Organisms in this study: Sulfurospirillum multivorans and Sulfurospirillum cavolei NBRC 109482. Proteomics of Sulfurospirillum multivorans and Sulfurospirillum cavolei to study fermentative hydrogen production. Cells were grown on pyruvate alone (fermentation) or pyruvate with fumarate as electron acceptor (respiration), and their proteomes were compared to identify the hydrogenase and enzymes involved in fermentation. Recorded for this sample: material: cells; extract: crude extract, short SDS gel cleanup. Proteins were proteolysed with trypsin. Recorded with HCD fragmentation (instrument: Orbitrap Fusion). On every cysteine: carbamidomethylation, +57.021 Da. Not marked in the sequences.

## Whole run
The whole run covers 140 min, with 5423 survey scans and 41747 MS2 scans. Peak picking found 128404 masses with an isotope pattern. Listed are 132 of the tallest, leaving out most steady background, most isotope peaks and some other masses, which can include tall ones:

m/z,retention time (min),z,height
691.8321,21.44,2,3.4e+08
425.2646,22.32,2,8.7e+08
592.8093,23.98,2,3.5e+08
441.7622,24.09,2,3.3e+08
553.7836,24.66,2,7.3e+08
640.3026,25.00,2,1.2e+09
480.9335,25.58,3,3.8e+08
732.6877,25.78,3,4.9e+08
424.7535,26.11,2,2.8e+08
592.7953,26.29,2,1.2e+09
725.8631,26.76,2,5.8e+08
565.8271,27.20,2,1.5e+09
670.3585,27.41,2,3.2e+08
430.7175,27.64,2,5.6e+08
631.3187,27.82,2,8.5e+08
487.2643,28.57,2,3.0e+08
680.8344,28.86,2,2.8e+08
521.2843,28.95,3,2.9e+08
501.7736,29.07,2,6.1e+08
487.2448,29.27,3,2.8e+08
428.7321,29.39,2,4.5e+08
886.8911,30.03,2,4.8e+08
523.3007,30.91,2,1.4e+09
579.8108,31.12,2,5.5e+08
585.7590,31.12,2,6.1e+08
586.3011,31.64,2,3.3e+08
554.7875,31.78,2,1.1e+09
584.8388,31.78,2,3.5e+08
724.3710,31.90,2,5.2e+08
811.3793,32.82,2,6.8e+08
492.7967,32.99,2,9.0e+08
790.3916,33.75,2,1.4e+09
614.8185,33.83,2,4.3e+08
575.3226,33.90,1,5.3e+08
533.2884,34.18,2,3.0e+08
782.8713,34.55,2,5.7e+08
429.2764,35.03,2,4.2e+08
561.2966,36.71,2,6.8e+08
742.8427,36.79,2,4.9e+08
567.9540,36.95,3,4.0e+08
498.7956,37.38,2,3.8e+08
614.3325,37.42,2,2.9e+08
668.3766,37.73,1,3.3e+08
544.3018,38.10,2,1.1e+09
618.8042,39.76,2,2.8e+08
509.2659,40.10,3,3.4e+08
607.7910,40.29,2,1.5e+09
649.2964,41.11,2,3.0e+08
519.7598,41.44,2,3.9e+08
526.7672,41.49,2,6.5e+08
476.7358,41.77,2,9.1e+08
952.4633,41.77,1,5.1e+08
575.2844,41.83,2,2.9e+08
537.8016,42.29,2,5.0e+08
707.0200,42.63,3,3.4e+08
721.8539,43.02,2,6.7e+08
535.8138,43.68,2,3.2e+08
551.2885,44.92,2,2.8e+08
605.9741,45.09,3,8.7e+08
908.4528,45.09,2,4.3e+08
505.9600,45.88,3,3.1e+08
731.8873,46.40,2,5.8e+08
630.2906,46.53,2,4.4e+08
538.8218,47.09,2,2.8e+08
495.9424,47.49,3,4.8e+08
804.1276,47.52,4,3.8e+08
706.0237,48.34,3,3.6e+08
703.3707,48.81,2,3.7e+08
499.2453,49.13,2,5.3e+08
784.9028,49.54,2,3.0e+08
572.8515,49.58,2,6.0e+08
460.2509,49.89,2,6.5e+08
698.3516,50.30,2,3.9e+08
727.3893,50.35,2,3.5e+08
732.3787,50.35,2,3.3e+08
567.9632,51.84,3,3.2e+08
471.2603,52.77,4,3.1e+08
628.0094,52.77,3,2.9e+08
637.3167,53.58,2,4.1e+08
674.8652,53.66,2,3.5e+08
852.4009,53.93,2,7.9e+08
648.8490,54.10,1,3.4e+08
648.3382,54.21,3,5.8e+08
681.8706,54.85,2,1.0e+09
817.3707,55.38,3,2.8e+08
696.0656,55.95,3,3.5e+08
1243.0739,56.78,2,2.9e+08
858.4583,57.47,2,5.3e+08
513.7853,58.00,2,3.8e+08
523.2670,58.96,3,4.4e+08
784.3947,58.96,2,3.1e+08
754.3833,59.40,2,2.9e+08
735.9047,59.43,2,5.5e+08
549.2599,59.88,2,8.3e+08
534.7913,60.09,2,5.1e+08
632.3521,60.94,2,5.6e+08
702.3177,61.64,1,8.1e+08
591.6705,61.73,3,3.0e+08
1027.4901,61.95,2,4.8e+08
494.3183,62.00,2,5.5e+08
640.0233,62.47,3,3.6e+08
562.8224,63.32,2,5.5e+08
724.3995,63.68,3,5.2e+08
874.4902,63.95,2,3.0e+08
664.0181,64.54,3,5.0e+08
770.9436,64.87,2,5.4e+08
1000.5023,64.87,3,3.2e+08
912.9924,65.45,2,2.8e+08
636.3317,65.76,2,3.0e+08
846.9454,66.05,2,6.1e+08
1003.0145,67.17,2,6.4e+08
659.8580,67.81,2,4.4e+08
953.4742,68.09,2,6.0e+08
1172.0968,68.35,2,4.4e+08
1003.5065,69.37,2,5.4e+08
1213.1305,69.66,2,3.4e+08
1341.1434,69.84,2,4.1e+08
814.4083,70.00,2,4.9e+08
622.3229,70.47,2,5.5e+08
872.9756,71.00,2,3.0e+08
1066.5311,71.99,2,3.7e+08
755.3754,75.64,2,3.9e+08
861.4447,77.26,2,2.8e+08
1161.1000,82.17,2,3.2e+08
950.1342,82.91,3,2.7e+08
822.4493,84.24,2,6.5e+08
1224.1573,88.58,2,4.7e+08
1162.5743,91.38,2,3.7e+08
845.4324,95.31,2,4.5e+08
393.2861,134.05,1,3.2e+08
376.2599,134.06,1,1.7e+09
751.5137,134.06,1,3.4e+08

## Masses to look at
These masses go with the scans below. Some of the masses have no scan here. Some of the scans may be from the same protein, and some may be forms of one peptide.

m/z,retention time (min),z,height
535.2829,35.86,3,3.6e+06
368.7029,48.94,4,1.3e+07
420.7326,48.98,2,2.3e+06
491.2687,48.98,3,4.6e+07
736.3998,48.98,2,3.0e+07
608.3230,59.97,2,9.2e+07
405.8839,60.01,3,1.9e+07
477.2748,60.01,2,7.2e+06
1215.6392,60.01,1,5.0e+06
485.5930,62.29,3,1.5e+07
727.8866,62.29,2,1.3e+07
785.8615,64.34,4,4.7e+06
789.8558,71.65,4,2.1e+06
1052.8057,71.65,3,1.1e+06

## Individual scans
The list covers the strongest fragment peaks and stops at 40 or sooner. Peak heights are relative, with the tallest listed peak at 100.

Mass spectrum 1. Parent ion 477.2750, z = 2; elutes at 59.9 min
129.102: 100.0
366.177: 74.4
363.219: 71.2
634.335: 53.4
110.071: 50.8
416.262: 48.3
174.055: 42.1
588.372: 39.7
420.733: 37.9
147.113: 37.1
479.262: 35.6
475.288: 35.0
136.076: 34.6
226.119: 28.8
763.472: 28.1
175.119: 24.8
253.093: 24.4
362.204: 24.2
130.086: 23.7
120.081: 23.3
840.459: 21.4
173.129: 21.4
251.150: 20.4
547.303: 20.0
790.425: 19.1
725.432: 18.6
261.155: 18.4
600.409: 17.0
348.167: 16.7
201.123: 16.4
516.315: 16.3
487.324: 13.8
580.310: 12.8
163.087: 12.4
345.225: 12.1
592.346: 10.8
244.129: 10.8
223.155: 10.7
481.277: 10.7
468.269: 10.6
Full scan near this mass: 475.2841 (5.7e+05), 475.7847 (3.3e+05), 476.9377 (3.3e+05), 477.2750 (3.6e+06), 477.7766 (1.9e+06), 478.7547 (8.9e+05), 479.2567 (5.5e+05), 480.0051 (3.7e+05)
Possible identities:
* IDHLLTNK (prob. 99%)
From: Fumarate reductase flavoprotein subunit (frdA, A0AA86AJI6)
Identified fragments:
  129.102 y1-H2O
  366.177 b3
  363.219 y6^2
  110.071 imm. H
  588.372 y5
  420.733 y7^2
  147.113 y1
  479.262 b4
  475.288 y4
  253.093 int(DH)
  362.204 y3
  130.086 y1-NH3
  840.459 y7
  251.150 int(HL)
  725.432 y6
  261.155 y2
  348.167 b3-H2O
  201.123 a2
  592.346 b5
  244.129 y2-NH3
  223.155 int(HL-CO)
  468.269 parent-H2O^2

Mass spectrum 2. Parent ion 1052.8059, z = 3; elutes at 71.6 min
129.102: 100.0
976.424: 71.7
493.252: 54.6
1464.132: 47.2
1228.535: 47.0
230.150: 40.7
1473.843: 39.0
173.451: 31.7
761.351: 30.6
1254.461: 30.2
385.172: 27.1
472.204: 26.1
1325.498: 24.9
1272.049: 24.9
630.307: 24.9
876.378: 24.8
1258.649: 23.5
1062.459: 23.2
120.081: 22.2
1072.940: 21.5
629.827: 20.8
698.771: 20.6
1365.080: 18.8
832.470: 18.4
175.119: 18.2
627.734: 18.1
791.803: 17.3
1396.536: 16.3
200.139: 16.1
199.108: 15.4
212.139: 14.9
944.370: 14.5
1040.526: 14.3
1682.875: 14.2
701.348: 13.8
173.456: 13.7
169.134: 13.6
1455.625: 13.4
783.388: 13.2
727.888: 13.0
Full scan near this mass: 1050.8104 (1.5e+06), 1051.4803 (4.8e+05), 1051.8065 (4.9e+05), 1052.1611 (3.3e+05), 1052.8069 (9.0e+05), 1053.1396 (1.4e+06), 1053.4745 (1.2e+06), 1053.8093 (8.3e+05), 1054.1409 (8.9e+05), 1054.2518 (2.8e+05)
Possible identities:
* TKPTGESPTLSGLFSAGEAACW[+31.9898]DMHGFNR (prob. 90%)
From: Fumarate reductase flavoprotein subunit (frdA, A0AA86AJI6)
Identified fragments:
  976.424 y27^3
  493.252 y4
  1464.132 y27^2
  1228.535 y22^2
  230.150 b2
  761.351 y6
  1254.461 y9
  385.172 int(PTGE)
  472.204 int(PTGES)
  1325.498 y10
  1272.049 y23^2
  630.307 y5
  876.378 y7
  120.081 imm. F
  1072.940 y19^2
  698.771 y11^2
  1365.080 y25^2
  175.119 y1
  627.734 y9^2
  791.803 y13^2
  1396.536 y11
  199.108 int(PT)
  212.139 b2-H2O
  944.370 y16^2
  701.348 b7
  1455.625 y27-NH3^2

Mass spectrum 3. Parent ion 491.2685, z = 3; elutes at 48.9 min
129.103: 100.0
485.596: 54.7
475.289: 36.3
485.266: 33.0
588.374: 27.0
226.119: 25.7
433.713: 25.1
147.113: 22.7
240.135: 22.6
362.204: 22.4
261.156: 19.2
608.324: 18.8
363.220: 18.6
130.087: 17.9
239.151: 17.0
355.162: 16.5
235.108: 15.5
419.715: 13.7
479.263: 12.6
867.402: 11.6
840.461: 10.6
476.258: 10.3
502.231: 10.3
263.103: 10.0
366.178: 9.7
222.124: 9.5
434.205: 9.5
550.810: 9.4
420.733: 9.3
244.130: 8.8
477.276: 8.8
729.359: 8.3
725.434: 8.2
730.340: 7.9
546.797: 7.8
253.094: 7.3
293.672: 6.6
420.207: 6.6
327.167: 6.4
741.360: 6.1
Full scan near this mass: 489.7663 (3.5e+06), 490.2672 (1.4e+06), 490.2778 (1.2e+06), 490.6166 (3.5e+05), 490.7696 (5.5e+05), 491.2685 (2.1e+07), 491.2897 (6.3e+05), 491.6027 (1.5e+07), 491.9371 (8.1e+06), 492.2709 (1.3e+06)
Relative to scan 1, the neutral mass is about 518.25 Da heavier. Shared peaks include that scan's y2, y3, y4, y5, y6, y6^2, y7 and y7^2.
Possible identities:
* QKDFIDHLLTNK (prob. 99%)
From: Fumarate reductase flavoprotein subunit (frdA, A0AA86AJI6)
Identified fragments:
  129.103 y1-H2O
  485.596 parent-NH3^3
  475.289 y4
  485.266 parent-H2O^3
  588.374 y5
  433.713 b7-H2O^2
  147.113 y1
  240.135 b2-NH3
  362.204 y3
  261.156 y2
  608.324 y10^2
  363.220 y6^2
  130.087 y1-NH3
  239.151 b2-H2O
  355.162 b3-NH3
  235.108 int(DF-CO)
  479.263 int(IDHL)
  867.402 b7-NH3
  840.461 y7
  502.231 b4-NH3
  263.103 int(DF)
  366.178 int(IDH)
  434.205 b7-NH3^2
  550.810 y9^2
  420.733 y7^2
  244.130 y2-NH3
  477.276 y8^2
  729.359 b6-H2O
  725.434 y6
  730.340 b6-NH3
  546.797 b9-H2O^2
  253.094 int(DH)

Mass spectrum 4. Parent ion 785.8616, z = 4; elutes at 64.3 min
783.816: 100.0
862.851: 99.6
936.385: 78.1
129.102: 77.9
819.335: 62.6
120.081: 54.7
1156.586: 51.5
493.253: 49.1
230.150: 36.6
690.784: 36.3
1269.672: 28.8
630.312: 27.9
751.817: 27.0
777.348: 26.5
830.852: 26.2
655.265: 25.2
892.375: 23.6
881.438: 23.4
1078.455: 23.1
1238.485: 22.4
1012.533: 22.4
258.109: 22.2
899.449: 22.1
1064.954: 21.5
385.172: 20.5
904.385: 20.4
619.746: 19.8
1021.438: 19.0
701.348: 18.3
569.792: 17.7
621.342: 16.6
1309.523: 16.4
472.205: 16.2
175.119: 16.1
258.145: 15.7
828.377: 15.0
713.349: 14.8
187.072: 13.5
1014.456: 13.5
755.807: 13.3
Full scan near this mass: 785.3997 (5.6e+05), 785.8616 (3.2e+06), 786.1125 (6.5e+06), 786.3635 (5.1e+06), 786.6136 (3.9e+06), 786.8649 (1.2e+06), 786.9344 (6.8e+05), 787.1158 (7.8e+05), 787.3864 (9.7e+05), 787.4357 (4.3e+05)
Relative to scan 2, the neutral mass is about 15.98 Da lighter. Shared peaks include that scan's b2, b7, y1, y4 and y5. Shifted by that mass, divided by the ion's charge: scan 2's y9 to 1238.485, y9^2 to 619.746, y10 to 1309.523, y11^2 to 690.784, y13^2 to 783.816.
Possible identities:
* TKPTGESPTLSGLFSAGEAACWDM[+15.9949]HGFNR (prob. 99%)
From: Fumarate reductase flavoprotein subunit (frdA, A0AA86AJI6)
Identified fragments:
  783.816 y13^2
  862.851 y15^2
  936.385 y16^2
  819.335 y14^2
  120.081 imm. F
  1156.586 b12
  493.253 y4
  230.150 b2
  690.784 y11^2
  1269.672 b13
  630.312 y5
  751.817 y13-CH4SO^2
  777.348 y6
  830.852 y15-CH4SO^2
  655.265 y10^2
  892.375 y7
  881.438 b9-H2O
  1078.455 y8
  1238.485 y9
  1012.533 b10
  258.109 int(AGE)
  899.449 b9
  1064.954 y19^2
  385.172 int(PTGE)
  904.385 y16-CH4SO^2
  619.746 y9^2
  1021.438 y18^2
  701.348 b7
  569.792 b12-H2O^2
  1309.523 y10
  472.205 int(PTGES)
  175.119 y1
  258.145 int(LSG)
  828.377 y7-CH4SO
  713.349 y6-CH4SO
  187.072 int(GE)
  1014.456 y8-CH4SO

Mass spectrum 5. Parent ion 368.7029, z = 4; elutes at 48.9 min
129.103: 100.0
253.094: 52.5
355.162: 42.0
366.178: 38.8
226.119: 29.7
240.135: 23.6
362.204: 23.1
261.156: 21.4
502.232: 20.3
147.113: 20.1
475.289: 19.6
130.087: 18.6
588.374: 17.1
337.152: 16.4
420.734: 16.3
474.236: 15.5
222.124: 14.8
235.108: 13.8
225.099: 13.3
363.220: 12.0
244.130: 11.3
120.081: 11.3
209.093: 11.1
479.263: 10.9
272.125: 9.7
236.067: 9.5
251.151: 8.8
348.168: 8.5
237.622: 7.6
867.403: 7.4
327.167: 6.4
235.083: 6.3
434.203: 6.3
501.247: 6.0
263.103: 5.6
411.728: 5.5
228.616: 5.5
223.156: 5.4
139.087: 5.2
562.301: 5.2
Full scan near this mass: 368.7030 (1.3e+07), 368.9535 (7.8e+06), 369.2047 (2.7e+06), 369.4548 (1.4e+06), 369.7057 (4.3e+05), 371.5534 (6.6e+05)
The same neutral mass as scan 3, at another charge and at about the same time. Shared peaks include that scan's y1, y2, y3, y4, y5, y6^2 and y7^2.
Possible identities:
* QKDFIDHLLTNK (prob. 99%)
From: Fumarate reductase flavoprotein subunit (frdA, A0AA86AJI6)
Identified fragments:
  129.103 y1-H2O
  253.094 int(DH)
  355.162 b3-NH3
  366.178 int(IDH)
  240.135 b2-NH3
  362.204 y3
  261.156 y2
  502.232 b4-NH3
  147.113 y1
  475.289 y4
  130.087 y1-NH3
  588.374 y5
  420.734 y7^2
  235.108 int(DF-CO)
  225.099 int(DH-CO)
  363.220 y6^2
  244.130 y2-NH3
  120.081 imm. F
  479.263 int(IDHL)
  251.151 int(HL)
  867.403 b7-NH3
  434.203 b7-NH3^2
  501.247 b4-H2O
  263.103 int(DF)
  411.728 y7-H2O^2
  223.156 int(HL-CO)

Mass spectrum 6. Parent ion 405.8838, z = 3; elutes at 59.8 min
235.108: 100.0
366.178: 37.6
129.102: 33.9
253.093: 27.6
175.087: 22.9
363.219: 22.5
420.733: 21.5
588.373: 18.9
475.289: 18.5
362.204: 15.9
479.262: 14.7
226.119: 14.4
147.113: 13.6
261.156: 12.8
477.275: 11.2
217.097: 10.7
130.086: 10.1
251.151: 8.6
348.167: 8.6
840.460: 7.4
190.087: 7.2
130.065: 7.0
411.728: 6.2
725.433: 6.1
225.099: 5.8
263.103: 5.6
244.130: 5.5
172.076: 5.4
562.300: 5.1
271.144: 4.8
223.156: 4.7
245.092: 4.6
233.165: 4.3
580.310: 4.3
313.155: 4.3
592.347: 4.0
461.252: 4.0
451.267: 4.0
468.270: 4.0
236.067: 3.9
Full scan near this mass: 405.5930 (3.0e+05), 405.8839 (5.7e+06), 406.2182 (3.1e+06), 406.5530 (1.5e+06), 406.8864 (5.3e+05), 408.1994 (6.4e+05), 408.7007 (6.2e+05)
Compared with scan 5, this peptide measures about 256.15 Da lighter. Shared peaks include scan 5's y1, y2, y3, y4, y5, y6^2 and y7^2.
Possible identities:
* DFIDHLLTNK (prob. 99%)
From: Fumarate reductase flavoprotein subunit (frdA, A0AA86AJI6)
Identified fragments:
  235.108 a2
  366.178 int(IDH)
  129.102 y1-H2O
  253.093 int(DH)
  363.219 y6^2
  420.733 y7^2
  588.373 y5
  475.289 y4
  362.204 y3
  479.262 int(IDHL)
  147.113 y1
  261.156 y2
  477.275 y8^2
  130.086 y1-NH3
  251.151 int(HL)
  840.460 y7
  411.728 y7-H2O^2
  725.433 y6
  225.099 int(DH-CO)
  263.103 b2
  244.130 y2-NH3
  223.156 int(HL-CO)
  245.092 b2-H2O
  468.270 y8-H2O^2

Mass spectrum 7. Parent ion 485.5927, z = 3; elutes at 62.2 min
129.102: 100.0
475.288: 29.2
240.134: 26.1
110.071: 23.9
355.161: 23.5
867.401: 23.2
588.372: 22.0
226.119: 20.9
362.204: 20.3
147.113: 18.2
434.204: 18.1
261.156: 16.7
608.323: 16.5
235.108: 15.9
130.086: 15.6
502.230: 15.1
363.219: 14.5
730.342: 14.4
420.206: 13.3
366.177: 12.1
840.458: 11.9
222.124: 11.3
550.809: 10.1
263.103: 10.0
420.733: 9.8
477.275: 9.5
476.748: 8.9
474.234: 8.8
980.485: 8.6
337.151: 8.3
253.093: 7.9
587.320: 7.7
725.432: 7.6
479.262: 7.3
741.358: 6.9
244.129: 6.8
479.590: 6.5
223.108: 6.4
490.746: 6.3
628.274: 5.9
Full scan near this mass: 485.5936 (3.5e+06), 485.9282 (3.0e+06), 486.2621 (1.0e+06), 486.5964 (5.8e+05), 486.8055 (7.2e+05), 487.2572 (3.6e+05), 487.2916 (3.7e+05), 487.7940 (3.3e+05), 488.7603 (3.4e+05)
Against scan 5, the neutral mass is about 17.03 Da lighter. Recurring here: scan 5's y1, y2, y3, y4, y5, y6^2 and y7^2.
Possible identities:
* [-17.0265]-QKDFIDHLLTNK (prob. 99%)
From: Fumarate reductase flavoprotein subunit (frdA, A0AA86AJI6)
Identified fragments:
  129.102 y1-H2O
  475.288 y4
  240.134 b2
  110.071 imm. H
  355.161 b3
  867.401 b7
  588.372 y5
  362.204 y3
  147.113 y1
  434.204 b7^2
  261.156 y2
  608.323 y10^2
  235.108 int(DF-CO)
  130.086 y1-NH3
  502.230 b4
  363.219 y6^2
  730.342 b6
  366.177 int(IDH)
  840.458 y7
  222.124 b2-H2O
  550.809 y9^2
  263.103 int(DF)
  420.733 y7^2
  477.275 y8^2
  474.234 a4
  980.485 b8
  337.151 b3-H2O
  253.093 int(DH)
  725.432 y6
  479.262 int(IDHL)
  244.129 y2-NH3
  479.590 parent-H2O^3
  223.108 b2-NH3
  490.746 b8^2

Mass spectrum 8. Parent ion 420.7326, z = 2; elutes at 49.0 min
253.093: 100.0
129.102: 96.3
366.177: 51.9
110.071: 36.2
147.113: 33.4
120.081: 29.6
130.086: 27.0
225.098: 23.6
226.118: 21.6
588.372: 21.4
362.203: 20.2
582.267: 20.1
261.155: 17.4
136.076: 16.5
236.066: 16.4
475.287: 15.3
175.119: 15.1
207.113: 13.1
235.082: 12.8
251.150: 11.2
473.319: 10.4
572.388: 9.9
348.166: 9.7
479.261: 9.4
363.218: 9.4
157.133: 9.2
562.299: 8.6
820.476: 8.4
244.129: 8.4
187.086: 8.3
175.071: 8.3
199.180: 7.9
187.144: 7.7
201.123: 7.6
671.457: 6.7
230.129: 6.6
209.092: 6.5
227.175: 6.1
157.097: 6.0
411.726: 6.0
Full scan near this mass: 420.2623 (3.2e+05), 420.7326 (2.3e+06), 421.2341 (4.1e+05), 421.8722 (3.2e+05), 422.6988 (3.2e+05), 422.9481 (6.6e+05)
Compared with scan 1, the neutral mass is about 113.08 Da lighter. The peaks in common include that scan's y1, y2, y3, y4, y5 and y6^2. Moved by the same mass: scan 1's b3 to 253.093 (b2 here), b4 to 366.177 (b3 here), b5 to 479.261 (b4 here).
Possible identities:
* DHLLTNK (prob. 99%)
From: Fumarate reductase flavoprotein subunit (frdA, A0AA86AJI6)
Identified fragments:
  253.093 b2
  129.102 y1-H2O
  366.177 b3
  110.071 imm. H
  147.113 y1
  130.086 y1-NH3
  225.098 a2
  588.372 y5
  362.203 y3
  261.155 y2
  475.287 y4
  235.082 b2-H2O
  251.150 int(HL)
  348.166 b3-H2O
  479.261 b4
  363.218 y6^2
  562.299 b5-H2O
  244.129 y2-NH3
  199.180 int(LL-CO)
  227.175 int(LL)
  411.726 parent-H2O^2

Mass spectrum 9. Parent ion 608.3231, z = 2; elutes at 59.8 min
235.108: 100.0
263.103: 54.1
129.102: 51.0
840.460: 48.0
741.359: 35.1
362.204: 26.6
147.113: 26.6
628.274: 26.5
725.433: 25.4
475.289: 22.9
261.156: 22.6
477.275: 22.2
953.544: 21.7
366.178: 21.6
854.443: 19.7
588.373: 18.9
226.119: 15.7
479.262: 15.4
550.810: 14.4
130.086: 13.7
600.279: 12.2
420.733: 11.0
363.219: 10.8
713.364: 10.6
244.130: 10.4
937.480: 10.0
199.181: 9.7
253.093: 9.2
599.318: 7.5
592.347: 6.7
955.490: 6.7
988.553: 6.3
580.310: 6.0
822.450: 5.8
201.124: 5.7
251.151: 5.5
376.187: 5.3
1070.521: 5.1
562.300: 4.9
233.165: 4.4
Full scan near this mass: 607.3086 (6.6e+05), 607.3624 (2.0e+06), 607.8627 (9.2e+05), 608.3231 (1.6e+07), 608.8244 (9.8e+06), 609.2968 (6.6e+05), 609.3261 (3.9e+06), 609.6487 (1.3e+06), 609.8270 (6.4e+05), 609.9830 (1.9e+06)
The same neutral mass as scan 6, at another charge and at about the same time. Recurring here: that scan's y3, y4, y5, y6, y6^2, y7, y7^2 and y8^2.
Possible identities:
* DFIDHLLTNK (prob. 99%)
From: Fumarate reductase flavoprotein subunit (frdA, A0AA86AJI6)
Identified fragments:
  235.108 a2
  263.103 b2
  129.102 y1-H2O
  840.460 y7
  741.359 b6
  362.204 y3
  147.113 y1
  628.274 b5
  725.433 y6
  475.289 y4
  261.156 y2
  477.275 y8^2
  953.544 y8
  366.178 int(IDH)
  854.443 b7
  588.373 y5
  479.262 int(IDHL)
  550.810 y9^2
  130.086 y1-NH3
  600.279 a5
  420.733 y7^2
  363.219 y6^2
  713.364 a6
  244.130 y2-NH3
  937.480 b8-H2O
  253.093 int(DH)
  599.318 parent-H2O^2
  955.490 b8
  822.450 y7-H2O
  251.151 int(HL)
  376.187 b3

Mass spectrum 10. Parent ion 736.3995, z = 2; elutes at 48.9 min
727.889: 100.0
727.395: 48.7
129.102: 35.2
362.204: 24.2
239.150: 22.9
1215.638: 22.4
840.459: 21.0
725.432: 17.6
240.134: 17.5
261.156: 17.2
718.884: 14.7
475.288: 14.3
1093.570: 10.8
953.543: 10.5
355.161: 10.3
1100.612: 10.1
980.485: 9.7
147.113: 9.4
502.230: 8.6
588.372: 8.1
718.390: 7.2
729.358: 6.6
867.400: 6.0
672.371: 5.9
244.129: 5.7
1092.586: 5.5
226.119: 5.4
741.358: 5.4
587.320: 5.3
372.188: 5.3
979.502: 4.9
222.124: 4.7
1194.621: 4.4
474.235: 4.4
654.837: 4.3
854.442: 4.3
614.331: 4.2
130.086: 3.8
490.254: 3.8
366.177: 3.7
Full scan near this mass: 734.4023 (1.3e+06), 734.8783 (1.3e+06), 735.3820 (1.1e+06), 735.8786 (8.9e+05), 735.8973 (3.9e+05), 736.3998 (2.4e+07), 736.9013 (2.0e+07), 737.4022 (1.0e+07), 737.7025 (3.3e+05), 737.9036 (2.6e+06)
The same neutral mass as scan 3, at another charge and at about the same time. Recurring here: that scan's y1, y2, y3, y4, y5, y6 and y7.
Possible identities:
* QKDFIDHLLTNK (prob. 99%)
From: Fumarate reductase flavoprotein subunit (frdA, A0AA86AJI6)
Identified fragments:
  727.889 parent-NH3^2
  727.395 parent-H2O^2
  129.102 y1-H2O
  362.204 y3
  239.150 b2-H2O
  1215.638 y10
  840.459 y7
  725.432 y6
  240.134 b2-NH3
  261.156 y2
  475.288 y4
  1093.570 b9-NH3
  953.543 y8
  355.161 b3-NH3
  1100.612 y9
  980.485 b8-NH3
  147.113 y1
  502.230 b4-NH3
  588.372 y5
  729.358 b6-H2O
  867.400 b7-NH3
  672.371 y11^2
  244.129 y2-NH3
  1092.586 b9-H2O
  372.188 b3
  979.502 b8-H2O
  1194.621 b10-NH3
  654.837 b11-NH3^2
  614.331 b5-H2O
  130.086 y1-NH3
  490.254 b8-H2O^2
  366.177 int(IDH)

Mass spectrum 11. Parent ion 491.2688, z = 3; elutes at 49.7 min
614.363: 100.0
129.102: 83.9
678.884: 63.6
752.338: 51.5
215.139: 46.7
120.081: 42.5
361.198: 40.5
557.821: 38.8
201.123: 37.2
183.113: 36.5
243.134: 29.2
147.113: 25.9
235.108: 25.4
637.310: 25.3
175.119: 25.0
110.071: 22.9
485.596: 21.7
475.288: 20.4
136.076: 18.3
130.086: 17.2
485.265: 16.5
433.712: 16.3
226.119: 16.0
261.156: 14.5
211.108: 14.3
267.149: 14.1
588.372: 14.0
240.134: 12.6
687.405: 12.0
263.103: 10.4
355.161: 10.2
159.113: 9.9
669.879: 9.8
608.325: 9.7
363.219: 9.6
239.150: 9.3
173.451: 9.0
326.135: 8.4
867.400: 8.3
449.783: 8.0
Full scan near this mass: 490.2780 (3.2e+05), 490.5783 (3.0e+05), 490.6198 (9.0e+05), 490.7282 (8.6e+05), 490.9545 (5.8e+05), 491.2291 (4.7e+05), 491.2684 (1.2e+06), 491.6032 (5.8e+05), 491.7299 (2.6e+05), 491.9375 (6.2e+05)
Same neutral mass as scan 10, in a different charge state. The peaks in common include scan 10's y1, y2, y4 and y5.
Possible identities:
* QKDFIDHLLTNK (prob. 99%)
From: Fumarate reductase flavoprotein subunit (frdA, A0AA86AJI6)
Identified fragments:
  129.102 y1-H2O
  120.081 b2-H2O^2
  147.113 y1
  110.071 imm. H
  485.596 parent-NH3^3
  475.288 y4
  130.086 y1-NH3
  485.265 parent-H2O^3
  433.712 b7-H2O^2
  261.156 y2
  588.372 y5
  240.134 b2-NH3
  355.161 b3-NH3
  608.325 y10^2
  363.219 y6^2
  239.150 b2-H2O
  867.400 b7-NH3

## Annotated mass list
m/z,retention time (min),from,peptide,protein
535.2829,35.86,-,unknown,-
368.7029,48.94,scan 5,QKDFIDHLLTNK,frdA
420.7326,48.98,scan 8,DHLLTNK,frdA
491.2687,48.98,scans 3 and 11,QKDFIDHLLTNK,frdA
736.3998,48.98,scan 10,QKDFIDHLLTNK,frdA
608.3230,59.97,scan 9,DFIDHLLTNK,frdA
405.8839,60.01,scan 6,DFIDHLLTNK,frdA
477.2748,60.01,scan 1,IDHLLTNK,frdA
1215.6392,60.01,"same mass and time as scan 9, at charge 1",DFIDHLLTNK,frdA
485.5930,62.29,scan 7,[-17.0265]-QKDFIDHLLTNK,frdA
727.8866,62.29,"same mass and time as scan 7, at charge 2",[-17.0265]-QKDFIDHLLTNK,frdA
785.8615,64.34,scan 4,TKPTGESPTLSGLFSAGEAACWDM[+15.9949]HGFNR,frdA
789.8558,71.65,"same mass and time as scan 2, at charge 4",TKPTGESPTLSGLFSAGEAACW[+31.9898]DMHGFNR,frdA
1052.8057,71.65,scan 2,TKPTGESPTLSGLFSAGEAACW[+31.9898]DMHGFNR,frdA

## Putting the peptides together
- Scans 1, 2, 3, 4, 5, 6, 7, 8, 9, 10 and 11: 5 peptides of Fumarate reductase flavoprotein subunit (frdA, A0AA86AJI6). These scans cover residues 381-409 and 452-463 of its 661 residues.